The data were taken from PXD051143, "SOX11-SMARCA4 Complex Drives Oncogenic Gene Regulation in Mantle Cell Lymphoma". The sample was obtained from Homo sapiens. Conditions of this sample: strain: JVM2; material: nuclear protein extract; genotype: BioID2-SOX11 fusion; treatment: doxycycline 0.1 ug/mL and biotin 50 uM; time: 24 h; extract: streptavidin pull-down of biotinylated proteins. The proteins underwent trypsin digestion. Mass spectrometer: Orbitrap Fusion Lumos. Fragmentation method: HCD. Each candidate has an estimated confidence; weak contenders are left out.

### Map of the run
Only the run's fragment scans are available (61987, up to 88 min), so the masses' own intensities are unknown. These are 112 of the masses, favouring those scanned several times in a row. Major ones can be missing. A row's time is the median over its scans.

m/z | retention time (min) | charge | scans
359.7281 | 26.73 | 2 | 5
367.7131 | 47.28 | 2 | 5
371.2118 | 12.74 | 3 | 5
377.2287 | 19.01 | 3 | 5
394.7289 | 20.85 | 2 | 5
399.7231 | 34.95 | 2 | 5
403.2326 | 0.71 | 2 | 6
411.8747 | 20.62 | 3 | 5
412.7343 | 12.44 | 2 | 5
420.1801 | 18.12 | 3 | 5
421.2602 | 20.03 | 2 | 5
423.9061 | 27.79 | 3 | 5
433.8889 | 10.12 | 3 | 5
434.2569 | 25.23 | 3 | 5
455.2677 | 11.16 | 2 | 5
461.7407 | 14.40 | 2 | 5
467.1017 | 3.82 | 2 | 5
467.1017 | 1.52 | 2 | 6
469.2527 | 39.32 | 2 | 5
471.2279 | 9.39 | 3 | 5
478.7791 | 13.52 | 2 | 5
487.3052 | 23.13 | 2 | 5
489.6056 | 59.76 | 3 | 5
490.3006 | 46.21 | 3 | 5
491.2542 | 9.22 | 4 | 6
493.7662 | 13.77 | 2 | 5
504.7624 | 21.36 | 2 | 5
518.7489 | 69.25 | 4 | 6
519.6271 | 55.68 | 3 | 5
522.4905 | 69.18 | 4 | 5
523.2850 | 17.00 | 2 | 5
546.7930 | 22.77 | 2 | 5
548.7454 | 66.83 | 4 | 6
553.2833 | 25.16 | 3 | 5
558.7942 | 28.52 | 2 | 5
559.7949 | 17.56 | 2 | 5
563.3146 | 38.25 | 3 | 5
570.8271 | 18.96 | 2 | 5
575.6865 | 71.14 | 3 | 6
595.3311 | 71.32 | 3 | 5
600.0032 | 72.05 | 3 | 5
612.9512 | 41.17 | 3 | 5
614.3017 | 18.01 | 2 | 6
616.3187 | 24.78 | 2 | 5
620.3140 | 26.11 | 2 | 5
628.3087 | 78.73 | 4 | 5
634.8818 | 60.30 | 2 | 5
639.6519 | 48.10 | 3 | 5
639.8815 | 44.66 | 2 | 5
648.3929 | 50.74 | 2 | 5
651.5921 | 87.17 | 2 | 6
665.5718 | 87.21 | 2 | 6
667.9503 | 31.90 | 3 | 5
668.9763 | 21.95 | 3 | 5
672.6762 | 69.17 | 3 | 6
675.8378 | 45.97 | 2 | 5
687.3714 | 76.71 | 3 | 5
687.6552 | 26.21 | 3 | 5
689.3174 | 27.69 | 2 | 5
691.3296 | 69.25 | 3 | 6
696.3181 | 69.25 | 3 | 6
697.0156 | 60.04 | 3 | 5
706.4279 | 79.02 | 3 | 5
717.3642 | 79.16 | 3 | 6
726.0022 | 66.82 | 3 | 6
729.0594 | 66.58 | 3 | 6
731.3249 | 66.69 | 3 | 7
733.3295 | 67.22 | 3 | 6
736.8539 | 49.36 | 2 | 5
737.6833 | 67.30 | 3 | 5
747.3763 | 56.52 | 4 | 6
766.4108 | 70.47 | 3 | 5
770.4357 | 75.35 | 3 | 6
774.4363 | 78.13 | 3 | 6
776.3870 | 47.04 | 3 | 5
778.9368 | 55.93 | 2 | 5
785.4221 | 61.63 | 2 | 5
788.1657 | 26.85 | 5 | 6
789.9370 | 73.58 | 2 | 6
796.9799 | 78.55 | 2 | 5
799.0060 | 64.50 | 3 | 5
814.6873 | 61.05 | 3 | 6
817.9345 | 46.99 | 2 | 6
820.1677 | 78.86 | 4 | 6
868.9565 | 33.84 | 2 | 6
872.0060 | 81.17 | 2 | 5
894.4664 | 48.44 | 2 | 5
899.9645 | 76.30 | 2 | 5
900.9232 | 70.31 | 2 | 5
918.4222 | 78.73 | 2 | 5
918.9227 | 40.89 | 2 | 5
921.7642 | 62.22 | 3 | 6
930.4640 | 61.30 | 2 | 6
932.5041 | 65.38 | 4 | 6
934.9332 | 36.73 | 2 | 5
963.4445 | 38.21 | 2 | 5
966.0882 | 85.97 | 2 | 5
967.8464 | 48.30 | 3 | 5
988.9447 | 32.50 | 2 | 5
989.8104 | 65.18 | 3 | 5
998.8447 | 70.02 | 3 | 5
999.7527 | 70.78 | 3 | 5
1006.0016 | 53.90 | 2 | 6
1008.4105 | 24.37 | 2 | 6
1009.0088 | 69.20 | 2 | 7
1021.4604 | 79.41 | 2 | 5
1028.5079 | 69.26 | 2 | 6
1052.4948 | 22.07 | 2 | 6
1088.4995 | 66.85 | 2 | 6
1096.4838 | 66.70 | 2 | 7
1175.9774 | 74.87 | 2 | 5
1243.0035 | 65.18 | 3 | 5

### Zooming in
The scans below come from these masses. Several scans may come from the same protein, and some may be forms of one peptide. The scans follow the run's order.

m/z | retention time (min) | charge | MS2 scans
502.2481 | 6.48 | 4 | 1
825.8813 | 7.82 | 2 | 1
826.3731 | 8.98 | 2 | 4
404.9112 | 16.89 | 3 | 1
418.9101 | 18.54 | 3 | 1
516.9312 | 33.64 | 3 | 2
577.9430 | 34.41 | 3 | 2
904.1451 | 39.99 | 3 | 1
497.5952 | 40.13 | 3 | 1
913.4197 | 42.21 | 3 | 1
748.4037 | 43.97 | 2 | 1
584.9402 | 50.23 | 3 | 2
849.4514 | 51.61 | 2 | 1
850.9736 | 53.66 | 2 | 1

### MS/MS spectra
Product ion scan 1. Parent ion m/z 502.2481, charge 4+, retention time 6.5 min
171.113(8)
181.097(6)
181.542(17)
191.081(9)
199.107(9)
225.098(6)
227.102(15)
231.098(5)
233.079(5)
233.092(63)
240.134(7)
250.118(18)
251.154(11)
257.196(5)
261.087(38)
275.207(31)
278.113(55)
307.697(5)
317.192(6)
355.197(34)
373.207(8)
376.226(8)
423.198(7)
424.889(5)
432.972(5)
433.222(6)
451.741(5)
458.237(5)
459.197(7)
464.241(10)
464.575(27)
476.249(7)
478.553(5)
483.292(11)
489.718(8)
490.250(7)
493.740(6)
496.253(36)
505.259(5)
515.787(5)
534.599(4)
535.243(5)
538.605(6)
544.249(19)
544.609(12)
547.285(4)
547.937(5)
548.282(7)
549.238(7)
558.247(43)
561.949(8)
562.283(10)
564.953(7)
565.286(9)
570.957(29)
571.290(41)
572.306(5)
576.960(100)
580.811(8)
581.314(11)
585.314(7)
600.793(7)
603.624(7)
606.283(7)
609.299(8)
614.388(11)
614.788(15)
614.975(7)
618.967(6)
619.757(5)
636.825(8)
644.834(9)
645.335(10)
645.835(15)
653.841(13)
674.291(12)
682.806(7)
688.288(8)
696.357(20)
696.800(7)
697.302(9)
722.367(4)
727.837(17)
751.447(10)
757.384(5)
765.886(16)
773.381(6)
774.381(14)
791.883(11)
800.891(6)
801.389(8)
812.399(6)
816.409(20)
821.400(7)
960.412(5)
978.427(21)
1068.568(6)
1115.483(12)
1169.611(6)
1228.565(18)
Ranking:
#1 YNPTSHHTTTDHIPEKK - secure
From: Inhibitor of growth protein 3 (ING3, Q9NXR8)
Identified fragments:
- 250.12: a2
- 251.15: y4^2+
- 257.20: y2-18
- 261.09: b2-17
- 275.21: y2
- 278.11: b2
- 307.70: y5^2+
- 355.20: internal PEK
- 376.23: y6^2+
- 423.20: internal PTSH
- 432.97: y15^4+
- 433.22: y15^4+ 13C
- 483.29: y4-18
- 544.61: y14^3+
- 576.96: y15^3+
- 585.31: y10^2+
- 614.39: y5
- 614.98: y16^3+
- 619.76: b11-17^2+
- 644.83: y11-18^2+
- 645.34: y11-18^2+ 13C
- 645.84: y11-18^2+ 13C2
- 653.84: y11^2+
- 688.29: b12-17^2+
- 696.80: b12^2+
- 697.30: b12^2+ 13C
- 722.37: y12^2+
- 751.45: y6
- 765.89: y13^2+
- 816.41: y14^2+
- 1068.57: y9
- 1169.61: y10

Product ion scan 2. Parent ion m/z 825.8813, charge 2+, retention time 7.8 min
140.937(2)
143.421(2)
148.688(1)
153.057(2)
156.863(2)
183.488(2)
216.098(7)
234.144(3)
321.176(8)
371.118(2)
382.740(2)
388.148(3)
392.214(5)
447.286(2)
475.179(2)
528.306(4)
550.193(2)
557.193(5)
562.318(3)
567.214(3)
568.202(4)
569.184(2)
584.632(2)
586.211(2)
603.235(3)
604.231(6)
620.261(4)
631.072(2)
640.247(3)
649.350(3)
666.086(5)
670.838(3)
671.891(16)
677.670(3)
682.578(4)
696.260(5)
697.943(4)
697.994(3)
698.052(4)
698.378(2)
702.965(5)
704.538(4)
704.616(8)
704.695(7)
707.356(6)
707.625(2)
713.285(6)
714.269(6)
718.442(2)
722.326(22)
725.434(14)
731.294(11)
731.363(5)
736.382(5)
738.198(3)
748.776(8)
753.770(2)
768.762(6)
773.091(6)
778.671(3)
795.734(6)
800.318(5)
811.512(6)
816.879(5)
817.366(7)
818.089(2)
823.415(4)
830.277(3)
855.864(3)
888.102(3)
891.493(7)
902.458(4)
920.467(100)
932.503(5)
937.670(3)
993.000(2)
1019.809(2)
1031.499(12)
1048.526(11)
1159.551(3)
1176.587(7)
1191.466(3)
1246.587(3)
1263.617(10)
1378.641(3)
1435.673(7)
Ranking:
#1 TNGDSQQPSSSGLASSK - secure
From: Nuclear pore complex protein Nup50 (NUP50, Q9UKX7)
Identified fragments:
- 216.10: b2
- 234.14: y2
- 321.18: y3
- 371.12: b4-17
- 388.15: b4
- 392.21: y4
- 475.18: b5
- 562.32: y6
- 586.21: b6-17
- 603.24: b6
- 649.35: y7
- 713.29: b7-18
- 714.27: b7-17
- 731.29: b7
- 736.38: y8
- 816.88: precursor-18^2+
- 817.37: precursor-17^2+
- 823.42: y9
- 902.46: y10-18
- 920.47: y10
- 1031.50: y11-17
- 1048.53: y11
- 1159.55: y12-17
- 1176.59: y12
- 1246.59: y13-17
- 1263.62: y13
- 1378.64: y14
- 1435.67: y15

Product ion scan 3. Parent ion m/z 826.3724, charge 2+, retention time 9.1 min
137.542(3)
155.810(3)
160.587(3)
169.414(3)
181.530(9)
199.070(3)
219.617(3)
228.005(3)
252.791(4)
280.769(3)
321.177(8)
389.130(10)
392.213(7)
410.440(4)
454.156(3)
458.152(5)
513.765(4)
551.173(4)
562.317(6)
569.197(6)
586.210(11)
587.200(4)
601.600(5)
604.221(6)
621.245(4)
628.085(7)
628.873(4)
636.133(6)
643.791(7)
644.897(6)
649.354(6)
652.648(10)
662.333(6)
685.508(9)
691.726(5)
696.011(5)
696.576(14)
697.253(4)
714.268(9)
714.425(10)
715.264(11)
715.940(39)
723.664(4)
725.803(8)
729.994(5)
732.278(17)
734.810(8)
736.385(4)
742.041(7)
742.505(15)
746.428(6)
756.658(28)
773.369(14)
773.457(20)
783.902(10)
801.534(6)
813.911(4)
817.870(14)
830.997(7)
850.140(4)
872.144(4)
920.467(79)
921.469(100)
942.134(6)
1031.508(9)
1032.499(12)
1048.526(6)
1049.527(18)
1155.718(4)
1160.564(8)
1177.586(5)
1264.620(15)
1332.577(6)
Compared with scan 2, the neutral mass is about 0.98 Da heavier. Shared peaks include that scan's y3, y4, y6, y7, y8, y10 and y11. Shifted by that mass: scan 2's b4 to 389.13, b6 to 604.22, b7 to 732.28.
Ranking:
#1 TN[Deamidated]GDSQQPSSSGLASSK - secure
From: Nuclear pore complex protein Nup50 (NUP50, Q9UKX7)
Identified fragments:
- 199.07: b2-18
- 321.18: y3
- 389.13: b4
- 392.21: y4
- 458.15: b5-18
- 562.32: y6
- 586.21: b6-18
- 604.22: b6
- 649.35: y7
- 714.27: b7-18
- 732.28: b7
- 736.39: y8
- 920.47: y10
- 1031.51: y11-17
- 1048.53: y11

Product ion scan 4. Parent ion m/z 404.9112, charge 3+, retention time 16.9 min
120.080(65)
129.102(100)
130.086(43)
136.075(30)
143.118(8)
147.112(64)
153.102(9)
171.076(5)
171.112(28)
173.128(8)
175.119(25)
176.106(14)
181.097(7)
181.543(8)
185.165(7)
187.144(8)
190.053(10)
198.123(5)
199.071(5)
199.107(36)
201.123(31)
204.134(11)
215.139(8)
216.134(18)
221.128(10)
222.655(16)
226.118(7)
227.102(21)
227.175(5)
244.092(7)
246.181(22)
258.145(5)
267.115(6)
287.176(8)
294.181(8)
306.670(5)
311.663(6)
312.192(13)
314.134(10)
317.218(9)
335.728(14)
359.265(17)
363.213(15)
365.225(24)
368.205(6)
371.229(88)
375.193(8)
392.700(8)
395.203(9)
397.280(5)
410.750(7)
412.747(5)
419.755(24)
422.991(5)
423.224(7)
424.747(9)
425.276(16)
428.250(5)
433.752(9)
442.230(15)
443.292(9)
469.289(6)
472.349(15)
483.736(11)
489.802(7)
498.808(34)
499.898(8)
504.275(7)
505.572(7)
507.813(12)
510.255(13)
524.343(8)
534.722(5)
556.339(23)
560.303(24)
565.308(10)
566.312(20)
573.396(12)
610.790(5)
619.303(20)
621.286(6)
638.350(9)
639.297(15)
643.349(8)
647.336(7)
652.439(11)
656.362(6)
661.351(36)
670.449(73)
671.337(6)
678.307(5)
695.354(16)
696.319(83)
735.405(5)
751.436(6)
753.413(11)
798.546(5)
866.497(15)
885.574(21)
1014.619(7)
Ranking:
#1 TPESKPTILVK - secure
From: RRP15-like protein (RRP15, Q9Y3B9)
Identified fragments:
- 129.10: y1-18
- 130.09: y1-17
- 147.11: y1
- 171.11: a2
- 181.10: b2-18
- 199.11: b2
- 246.18: y2
- 294.18: internal PTI-18
- 311.66: b6-18^2+
- 312.19: internal PTI
- 314.13: internal PES
- 335.73: y6^2+
- 359.27: y3
- 371.23: y10^3+
- 425.28: internal PTIL
- 442.23: internal PESK
- 443.29: y8^2+
- 472.35: y4
- 498.81: y9-18^2+
- 507.81: y9^2+
- 524.34: internal PTILV
- 556.34: y10^2+
- 573.40: y5
- 652.44: y6-18
- 670.45: y6
- 798.55: y7
- 885.57: y8
- 1014.62: y9

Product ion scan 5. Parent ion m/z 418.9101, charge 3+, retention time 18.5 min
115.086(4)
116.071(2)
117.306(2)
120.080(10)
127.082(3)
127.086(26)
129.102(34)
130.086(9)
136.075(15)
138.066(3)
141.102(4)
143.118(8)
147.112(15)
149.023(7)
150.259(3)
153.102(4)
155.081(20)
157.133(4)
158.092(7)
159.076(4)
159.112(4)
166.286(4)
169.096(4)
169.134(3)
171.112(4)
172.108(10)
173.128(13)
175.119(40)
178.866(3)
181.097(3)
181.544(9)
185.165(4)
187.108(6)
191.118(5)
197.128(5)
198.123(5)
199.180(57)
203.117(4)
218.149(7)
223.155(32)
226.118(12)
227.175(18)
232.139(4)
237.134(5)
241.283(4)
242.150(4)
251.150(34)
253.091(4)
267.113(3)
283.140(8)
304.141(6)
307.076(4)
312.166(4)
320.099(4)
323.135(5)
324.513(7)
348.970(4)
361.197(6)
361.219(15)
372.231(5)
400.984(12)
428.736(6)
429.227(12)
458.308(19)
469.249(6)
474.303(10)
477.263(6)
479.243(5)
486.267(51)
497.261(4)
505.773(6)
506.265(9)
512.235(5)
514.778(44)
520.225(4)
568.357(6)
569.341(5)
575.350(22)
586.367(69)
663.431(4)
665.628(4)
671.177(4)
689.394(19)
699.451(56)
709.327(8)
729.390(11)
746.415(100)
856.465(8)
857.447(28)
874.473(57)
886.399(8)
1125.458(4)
Ranking:
#1 ILGPQGNTIK[Carboxymethyl]R - favoured
From: KH domain-containing, RNA-binding, signal transduction-associated protein 1 (KHDRBS1, Q07666), if the peptide is right
Identified fragments:
- 127.09: internal GP-28
- 143.12: internal LG-28
- 155.08: internal GP
- 158.09: y1-17
- 171.11: internal LG
- 175.12: y1
- 198.12: internal PQ-28
- 199.18: a2
- 226.12: internal PQ
- 227.18: b2
- 283.14: internal GPQ
- 324.51: y8^3+
- 361.22: y2
- 428.74: y7-18^2+
- 429.23: y7-17^2+
- 474.30: y3
- 477.26: y8-18^2+
- 486.27: y8^2+
- 505.77: y9-18^2+
- 506.27: y9-17^2+
- 514.78: y9^2+
- 575.35: y4
- 689.39: y5
- 729.39: y6-17
- 746.42: y6
- 856.47: y7-18
- 857.45: y7-17
- 874.47: y7

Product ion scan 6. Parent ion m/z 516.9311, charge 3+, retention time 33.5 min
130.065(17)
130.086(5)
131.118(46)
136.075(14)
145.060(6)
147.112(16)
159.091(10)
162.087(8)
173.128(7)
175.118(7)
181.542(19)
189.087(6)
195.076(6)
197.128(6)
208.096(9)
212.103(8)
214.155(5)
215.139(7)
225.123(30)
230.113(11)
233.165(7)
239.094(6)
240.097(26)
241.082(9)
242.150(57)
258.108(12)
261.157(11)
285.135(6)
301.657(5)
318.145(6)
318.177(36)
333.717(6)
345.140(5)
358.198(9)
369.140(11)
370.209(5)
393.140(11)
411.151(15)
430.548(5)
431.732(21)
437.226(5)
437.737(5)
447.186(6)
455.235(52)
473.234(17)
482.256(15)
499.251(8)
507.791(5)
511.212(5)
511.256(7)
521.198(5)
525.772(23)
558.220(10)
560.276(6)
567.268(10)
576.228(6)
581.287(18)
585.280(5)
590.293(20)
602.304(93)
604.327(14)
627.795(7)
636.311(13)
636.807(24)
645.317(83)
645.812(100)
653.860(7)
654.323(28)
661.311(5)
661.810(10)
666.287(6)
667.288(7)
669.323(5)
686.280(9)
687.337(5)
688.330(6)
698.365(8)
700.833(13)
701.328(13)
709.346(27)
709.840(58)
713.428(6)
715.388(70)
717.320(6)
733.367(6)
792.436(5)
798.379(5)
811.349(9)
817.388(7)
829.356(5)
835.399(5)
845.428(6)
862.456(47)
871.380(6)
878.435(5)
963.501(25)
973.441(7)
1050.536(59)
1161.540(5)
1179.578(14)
Ranking:
#1 LQQESTFLFHGNK - secure
From: Nuclear pore complex protein Nup50 (NUP50, Q9UKX7)
Identified fragments:
- 130.09: y1-17
- 147.11: y1
- 189.09: internal ST
- 214.16: a2
- 225.12: b2-17
- 230.11: internal QE-28
- 240.10: internal QE-18
- 242.15: b2
- 258.11: internal QE
- 261.16: y2
- 285.14: internal FH
- 301.66: y5^2+
- 318.18: y3
- 345.14: internal QES
- 358.20: y6^2+
- 370.21: b3
- 431.73: y7^2+
- 437.23: y4-18
- 455.24: y4
- 482.26: y8^2+
- 499.25: b4
- 511.26: precursor-17^3+
- 525.77: y9^2+
- 581.29: y10-18^2+
- 585.28: y5-17
- 590.29: y10^2+
- 602.30: y5
- 636.31: b11-17^2+
- 645.32: y11-18^2+
- 645.81: y11-17^2+
- 654.32: y11^2+
- 669.32: b6-18
- 687.34: b6
- 698.37: y6-17
- 709.35: y12-18^2+
- 709.84: y12-17^2+
- 715.39: y6
- 845.43: y7-17
- 862.46: y7
- 963.50: y8
- 1050.54: y9
- 1179.58: y10

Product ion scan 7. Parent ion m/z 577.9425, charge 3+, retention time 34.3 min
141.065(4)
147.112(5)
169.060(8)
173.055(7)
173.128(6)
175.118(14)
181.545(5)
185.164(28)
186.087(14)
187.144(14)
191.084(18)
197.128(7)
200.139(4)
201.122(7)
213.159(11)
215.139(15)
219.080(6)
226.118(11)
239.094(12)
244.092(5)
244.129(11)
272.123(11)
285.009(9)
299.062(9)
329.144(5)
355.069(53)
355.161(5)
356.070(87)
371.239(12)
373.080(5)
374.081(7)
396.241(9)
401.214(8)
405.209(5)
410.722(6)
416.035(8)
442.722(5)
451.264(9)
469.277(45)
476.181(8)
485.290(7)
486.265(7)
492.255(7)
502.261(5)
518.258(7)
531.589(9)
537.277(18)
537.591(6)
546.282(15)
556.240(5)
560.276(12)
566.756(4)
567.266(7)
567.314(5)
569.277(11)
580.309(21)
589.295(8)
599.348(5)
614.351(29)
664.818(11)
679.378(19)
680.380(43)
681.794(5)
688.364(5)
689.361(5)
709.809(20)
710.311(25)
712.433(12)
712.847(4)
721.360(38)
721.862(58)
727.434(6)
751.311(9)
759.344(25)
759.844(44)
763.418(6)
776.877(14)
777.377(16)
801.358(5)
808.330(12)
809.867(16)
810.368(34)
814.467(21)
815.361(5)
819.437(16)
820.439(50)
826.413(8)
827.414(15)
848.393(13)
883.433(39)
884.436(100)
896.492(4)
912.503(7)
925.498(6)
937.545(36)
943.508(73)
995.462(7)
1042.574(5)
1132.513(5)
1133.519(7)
Ranking:
#1 ITVGNDHFC[Carbamidomethyl]VSTPER - secure
From: Zinc finger protein 318 (ZNF318, Q5VUA4)
Identified fragments:
- 175.12: y1
- 187.14: a2
- 197.13: b2-18
- 215.14: b2
- 401.21: y3
- 442.72: b8^2+
- 502.26: y4
- 566.76: y9^2+
- 589.30: y5
- 688.36: y6
- 709.81: y12^2+
- 710.31: y12^2+ 13C
- 759.34: y13^2+
- 759.84: y13^2+ 13C
- 801.36: y14-17^2+
- 809.87: y14^2+
- 848.39: y7
- 884.44: b8
- 995.46: y8
- 1132.51: y9
- 1133.52: y9 13C
Probable co-eluting peptide: DGVGM[Oxidation]VEYLR, charge 2, m/z 577.78; its peaks: b2 173.06, b3 272.12, b4 329.14, y3 451.26, b5 476.18, y4 580.31, y5 679.38, y6 826.41, y7 883.43

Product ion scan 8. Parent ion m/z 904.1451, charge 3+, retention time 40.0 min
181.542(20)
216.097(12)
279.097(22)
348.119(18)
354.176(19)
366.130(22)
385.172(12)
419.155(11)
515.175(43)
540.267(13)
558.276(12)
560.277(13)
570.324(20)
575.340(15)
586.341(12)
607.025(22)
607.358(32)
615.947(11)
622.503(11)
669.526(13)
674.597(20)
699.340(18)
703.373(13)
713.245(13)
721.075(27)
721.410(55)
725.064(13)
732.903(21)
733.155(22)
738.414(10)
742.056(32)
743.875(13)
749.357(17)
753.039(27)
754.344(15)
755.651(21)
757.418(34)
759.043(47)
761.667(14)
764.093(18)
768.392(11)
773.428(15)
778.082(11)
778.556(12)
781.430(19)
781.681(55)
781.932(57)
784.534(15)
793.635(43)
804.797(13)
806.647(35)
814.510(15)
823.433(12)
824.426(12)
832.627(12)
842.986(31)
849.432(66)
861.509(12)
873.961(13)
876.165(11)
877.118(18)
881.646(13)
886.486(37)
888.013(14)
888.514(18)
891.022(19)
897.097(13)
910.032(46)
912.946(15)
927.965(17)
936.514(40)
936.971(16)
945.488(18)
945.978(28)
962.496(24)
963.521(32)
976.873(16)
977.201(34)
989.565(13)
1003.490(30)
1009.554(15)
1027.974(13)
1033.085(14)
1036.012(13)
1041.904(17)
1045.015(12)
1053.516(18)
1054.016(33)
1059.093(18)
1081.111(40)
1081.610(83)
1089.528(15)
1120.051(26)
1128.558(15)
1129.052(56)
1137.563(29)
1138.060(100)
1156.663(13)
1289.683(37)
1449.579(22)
Ranking:
#1 HPIQPSLPGTTSGSLSSVPGAPAPPAASK via the M+1 peak - uncertain
From: Methyl-CpG-binding domain protein 6 (MBD6, Q96DN6), if the peptide is right
Identified fragments:
- 570.32: y6
- 738.41: y8
- 773.43: b7
- 824.43: b17^2+
- 849.43: y10-17
- 873.96: b18^2+
- 963.52: y11

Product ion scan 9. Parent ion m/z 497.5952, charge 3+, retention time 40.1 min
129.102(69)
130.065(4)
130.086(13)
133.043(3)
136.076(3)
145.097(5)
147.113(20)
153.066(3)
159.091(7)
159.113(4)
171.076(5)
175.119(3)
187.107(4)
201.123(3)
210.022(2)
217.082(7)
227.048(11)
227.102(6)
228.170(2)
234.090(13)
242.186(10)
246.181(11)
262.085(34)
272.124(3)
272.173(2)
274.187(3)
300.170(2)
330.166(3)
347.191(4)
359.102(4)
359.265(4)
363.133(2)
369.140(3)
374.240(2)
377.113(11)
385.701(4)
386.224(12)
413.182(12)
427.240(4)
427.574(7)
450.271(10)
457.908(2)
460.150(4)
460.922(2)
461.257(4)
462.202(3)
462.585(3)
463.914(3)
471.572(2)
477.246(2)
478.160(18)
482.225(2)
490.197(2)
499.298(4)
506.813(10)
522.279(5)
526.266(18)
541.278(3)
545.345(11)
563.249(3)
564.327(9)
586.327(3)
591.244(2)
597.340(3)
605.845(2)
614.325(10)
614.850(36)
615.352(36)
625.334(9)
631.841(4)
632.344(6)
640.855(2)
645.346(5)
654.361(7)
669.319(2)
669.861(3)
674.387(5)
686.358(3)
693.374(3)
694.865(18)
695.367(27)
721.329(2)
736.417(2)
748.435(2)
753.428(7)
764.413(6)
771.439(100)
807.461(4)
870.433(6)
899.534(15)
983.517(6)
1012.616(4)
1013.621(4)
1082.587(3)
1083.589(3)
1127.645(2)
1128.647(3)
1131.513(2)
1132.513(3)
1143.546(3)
Ranking: no confident match
Some peaks fit a peptide that may have been co-isolated: TC[Carbamidomethyl]TDIKPEWLVK, charge 3, m/z 497.26; its peaks: y1 147.11, y2 246.18, b2 262.09, y3 359.27, b3 363.13, b4 478.16, y4 545.35, b5 591.24, y5 674.39, y6 771.44, y7 899.53, y8 1012.62, y9 1127.65, b9 1131.51

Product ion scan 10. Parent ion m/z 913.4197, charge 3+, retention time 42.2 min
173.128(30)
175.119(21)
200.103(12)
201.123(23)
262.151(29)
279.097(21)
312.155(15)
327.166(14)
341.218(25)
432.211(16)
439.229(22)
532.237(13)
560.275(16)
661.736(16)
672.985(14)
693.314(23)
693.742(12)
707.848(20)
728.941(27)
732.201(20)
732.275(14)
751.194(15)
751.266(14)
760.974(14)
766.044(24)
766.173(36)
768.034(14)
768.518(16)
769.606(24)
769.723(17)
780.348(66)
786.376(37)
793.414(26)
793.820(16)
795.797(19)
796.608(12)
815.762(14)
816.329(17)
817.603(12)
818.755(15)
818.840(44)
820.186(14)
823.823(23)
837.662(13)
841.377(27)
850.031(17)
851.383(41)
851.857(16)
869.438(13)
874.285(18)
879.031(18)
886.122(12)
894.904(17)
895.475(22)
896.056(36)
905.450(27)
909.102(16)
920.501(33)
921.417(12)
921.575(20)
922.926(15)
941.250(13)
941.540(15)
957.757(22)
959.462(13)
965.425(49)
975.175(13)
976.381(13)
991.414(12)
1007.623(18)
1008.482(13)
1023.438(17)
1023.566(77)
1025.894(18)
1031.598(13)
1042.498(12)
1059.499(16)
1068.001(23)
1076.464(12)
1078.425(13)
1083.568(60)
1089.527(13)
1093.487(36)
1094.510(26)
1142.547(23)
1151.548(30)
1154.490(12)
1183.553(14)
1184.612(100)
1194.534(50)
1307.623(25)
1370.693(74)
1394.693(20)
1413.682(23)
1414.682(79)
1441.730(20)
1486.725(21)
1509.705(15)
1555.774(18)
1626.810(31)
Ranking:
#1 ETVGYSSSSALM[Oxidation]TTLTQNASSSAADSR - probable
From: Inhibitor of growth protein 3 (ING3, Q9NXR8)
Identified fragments:
- 175.12: y1
- 262.15: y2
- 312.16: b3-18
- 532.24: b5-18
- 693.31: y7
- 780.35: y8
- 851.38: y9
- 965.43: y10
- 1076.46: y11-17
- 1093.49: y11
- 1194.53: y12
- 1307.62: y13
- 1509.71: y15
Probable co-eluting peptide: TVAGGAWTYNTTSAVTVK, charge 2, m/z 913.97; its peaks: b2 201.12, y9 920.50, y10 1083.57, y11 1184.61, y12 1370.69, y13 1441.73, y15 1555.77, y16 1626.81

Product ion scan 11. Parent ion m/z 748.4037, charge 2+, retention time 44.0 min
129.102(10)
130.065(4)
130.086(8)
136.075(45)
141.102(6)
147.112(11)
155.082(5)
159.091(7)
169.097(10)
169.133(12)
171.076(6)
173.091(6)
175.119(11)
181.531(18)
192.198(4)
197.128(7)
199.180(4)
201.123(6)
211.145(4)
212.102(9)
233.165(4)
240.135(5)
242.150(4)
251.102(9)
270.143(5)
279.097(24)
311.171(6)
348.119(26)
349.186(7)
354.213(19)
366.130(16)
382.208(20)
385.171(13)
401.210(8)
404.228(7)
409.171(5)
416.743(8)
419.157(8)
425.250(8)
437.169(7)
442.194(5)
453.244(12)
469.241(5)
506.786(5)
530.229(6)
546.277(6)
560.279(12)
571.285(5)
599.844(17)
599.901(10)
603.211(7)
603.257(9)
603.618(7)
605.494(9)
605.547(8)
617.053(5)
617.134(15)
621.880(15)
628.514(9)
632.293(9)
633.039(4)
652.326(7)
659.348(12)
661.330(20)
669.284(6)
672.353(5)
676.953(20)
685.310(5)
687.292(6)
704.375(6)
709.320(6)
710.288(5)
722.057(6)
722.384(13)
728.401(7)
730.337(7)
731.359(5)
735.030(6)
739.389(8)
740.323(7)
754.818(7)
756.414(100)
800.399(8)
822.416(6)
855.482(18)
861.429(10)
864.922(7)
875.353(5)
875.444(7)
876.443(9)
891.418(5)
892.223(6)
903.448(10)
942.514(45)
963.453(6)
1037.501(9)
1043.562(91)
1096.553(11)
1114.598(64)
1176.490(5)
Ranking:
#1 AGGPVATSVPIGWQR - secure
From: Methyl-CpG-binding domain protein 6 (MBD6, Q96DN6)
Identified fragments:
- 159.09: immonium W
- 175.12: y1
- 212.10: internal GGP
- 311.17: internal GGPV
- 354.21: a5
- 382.21: b5
- 425.25: a6
- 453.24: b6
- 546.28: y4
- 704.38: y14-17^2+
- 722.38: b9-18
- 756.41: y6
- 855.48: y7
- 942.51: y8
- 1043.56: y9
- 1114.60: y10

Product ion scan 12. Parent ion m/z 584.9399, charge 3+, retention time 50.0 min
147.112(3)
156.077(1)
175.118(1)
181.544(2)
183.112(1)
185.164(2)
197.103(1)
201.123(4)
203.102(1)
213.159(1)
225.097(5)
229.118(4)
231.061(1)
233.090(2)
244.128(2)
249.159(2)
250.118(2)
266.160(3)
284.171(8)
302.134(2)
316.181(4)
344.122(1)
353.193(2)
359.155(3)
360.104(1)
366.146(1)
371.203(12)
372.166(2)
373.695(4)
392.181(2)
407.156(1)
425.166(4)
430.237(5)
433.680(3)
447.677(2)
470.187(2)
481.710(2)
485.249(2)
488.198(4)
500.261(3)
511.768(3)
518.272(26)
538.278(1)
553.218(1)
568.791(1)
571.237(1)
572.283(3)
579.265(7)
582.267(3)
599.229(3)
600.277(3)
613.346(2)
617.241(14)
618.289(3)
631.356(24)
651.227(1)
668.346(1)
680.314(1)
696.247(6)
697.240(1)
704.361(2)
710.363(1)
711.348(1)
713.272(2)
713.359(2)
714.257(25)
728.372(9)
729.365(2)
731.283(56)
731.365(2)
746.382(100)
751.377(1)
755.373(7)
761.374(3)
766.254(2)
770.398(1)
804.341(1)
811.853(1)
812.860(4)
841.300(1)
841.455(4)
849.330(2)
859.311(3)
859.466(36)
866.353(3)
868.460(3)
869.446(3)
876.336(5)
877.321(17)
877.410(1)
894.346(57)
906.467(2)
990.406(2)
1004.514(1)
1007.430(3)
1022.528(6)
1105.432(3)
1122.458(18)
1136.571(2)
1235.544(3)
Ranking:
#1 KDDEENYLDLFSHK - secure
From: KH domain-containing, RNA-binding, signal transduction-associated protein 1 (KHDRBS1, Q07666)
Identified fragments:
- 147.11: y1
- 197.10: internal SH-28
- 201.12: internal LD-28
- 225.10: internal SH
- 229.12: internal LD
- 231.06: internal DD
- 244.13: b2
- 266.16: y2-18
- 284.17: y2
- 316.18: y5^2+
- 353.19: y3-18
- 359.16: b3
- 360.10: internal DDE
- 366.15: b6^2+
- 371.20: y3
- 372.17: internal FSH
- 373.70: y6^2+
- 392.18: internal YLD
- 407.16: internal ENY
- 430.24: y7^2+
- 447.68: b7^2+
- 470.19: b4-18
- 485.25: internal LFSH
- 488.20: b4
- 500.26: y4-18
- 511.77: y8^2+
- 518.27: y4
- 553.22: b9-17^2+
- 568.79: y9^2+
- 579.27: precursor-17^3+
- 599.23: b5-18
- 613.35: y5-18
- 617.24: b5
- 631.36: y5
- 713.27: b6-18
- 714.26: b6-17
- 728.37: y6-18
- 731.28: b6
- 746.38: y6
- 804.34: y13-17^2+
- 812.86: y13^2+
- 841.46: y7-18
- 859.47: y7
- 866.35: a7
- 876.34: b7-18
- 877.32: b7-17
- 894.35: b7
- 990.41: b8-17
- 1004.51: y8-18
- 1007.43: b8
- 1022.53: y8
- 1105.43: b9-17
- 1122.46: b9
- 1136.57: y9
- 1235.54: b10

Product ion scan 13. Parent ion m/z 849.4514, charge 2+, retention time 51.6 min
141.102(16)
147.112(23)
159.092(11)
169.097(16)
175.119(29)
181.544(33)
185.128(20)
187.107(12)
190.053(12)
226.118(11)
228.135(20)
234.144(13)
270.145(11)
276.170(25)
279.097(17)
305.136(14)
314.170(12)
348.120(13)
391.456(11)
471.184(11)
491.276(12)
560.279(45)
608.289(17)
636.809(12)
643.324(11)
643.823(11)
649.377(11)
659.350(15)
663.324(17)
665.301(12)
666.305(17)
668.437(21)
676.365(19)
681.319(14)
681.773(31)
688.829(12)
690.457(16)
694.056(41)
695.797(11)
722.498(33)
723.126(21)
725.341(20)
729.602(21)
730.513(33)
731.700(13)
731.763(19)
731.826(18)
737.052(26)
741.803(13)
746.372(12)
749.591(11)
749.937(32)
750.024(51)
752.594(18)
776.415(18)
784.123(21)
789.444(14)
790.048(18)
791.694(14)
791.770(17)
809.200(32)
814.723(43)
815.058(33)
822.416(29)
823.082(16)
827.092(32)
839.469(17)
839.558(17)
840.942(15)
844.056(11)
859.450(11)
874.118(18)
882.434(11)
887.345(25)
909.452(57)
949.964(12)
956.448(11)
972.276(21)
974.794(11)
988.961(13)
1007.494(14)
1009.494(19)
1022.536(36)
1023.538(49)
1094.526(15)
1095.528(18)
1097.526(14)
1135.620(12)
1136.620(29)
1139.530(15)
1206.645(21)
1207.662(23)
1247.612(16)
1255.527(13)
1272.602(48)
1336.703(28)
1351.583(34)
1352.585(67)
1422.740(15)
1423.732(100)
Ranking:
#1 FKSEALLSTLTSDASK - secure
From: Inhibitor of growth protein 3 (ING3, Q9NXR8)
Identified fragments:
- 147.11: y1
- 234.14: y2
- 276.17: b2
- 608.29: y6
- 676.37: b6
- 789.44: b7
- 822.42: y8
- 840.94: precursor-17^2+
- 859.45: b8-17
- 909.45: y9
- 1022.54: y10
- 1135.62: y11
- 1206.65: y12
- 1422.74: y14

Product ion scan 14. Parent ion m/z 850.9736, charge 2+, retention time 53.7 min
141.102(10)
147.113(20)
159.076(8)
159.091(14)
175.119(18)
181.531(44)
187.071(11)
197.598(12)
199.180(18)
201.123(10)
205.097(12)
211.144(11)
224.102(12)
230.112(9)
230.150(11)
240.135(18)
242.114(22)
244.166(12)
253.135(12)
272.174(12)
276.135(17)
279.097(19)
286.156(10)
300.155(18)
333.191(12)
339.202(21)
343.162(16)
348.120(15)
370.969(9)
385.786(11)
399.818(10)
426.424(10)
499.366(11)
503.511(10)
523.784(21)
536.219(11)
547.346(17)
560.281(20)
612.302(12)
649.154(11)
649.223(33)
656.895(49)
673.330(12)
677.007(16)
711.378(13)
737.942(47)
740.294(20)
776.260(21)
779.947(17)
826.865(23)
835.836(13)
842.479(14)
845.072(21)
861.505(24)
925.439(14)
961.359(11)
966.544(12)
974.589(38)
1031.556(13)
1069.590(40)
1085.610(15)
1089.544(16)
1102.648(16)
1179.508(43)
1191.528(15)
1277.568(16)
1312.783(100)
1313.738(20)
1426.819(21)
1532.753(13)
Ranking:
#1 GTTEPLQISQVSLISK - probable
From: Zinc finger and BTB domain-containing protein 25 (ZBTB25, P24278)
Identified fragments:
- 147.11: y1
- 159.08: b2
- 242.11: b3-18
- 339.20: internal PLQ
- 547.35: y5
- 656.90: y12^2+
- 861.51: y8
- 974.59: y9
- 1102.65: y10
- 1312.78: y12

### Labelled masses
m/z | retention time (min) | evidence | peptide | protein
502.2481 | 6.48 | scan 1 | YNPTSHHTTTDHIPEKK | ING3
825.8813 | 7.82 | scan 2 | TNGDSQQPSSSGLASSK | NUP50
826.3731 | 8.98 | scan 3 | TN[Deamidated]GDSQQPSSSGLASSK | NUP50
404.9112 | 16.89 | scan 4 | TPESKPTILVK | RRP15
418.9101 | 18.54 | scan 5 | ILGPQGNTIK[Carboxymethyl]R (uncertain) | KHDRBS1, if the peptide is right
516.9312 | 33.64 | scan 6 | LQQESTFLFHGNK | NUP50
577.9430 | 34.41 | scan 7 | ITVGNDHFC[Carbamidomethyl]VSTPER | ZNF318
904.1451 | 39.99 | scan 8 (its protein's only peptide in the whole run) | HPIQPSLPGTTSGSLSSVPGAPAPPAASK via the M+1 peak (only a guess) | MBD6, if the peptide is right (rests on one peptide)
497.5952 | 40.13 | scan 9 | no label | -
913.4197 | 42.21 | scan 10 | ETVGYSSSSALM[Oxidation]TTLTQNASSSAADSR | ING3
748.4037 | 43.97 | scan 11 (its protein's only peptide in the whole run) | AGGPVATSVPIGWQR | MBD6 (rests on one peptide)
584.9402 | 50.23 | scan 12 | KDDEENYLDLFSHK | KHDRBS1
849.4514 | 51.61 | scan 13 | FKSEALLSTLTSDASK | ING3
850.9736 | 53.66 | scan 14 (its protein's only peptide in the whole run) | GTTEPLQISQVSLISK | ZBTB25 (rests on one peptide)

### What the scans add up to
- Scans 1, 10 and 13: 3 peptides of Inhibitor of growth protein 3 (ING3, Q9NXR8). These scans cover residues 149-181 and 271-297 of its 418 residues.
- Scans 2, 3 and 6: 2 peptides of Nuclear pore complex protein Nup50 (NUP50, Q9UKX7). These scans cover residues 133-149 and 230-242 of its 468 residues.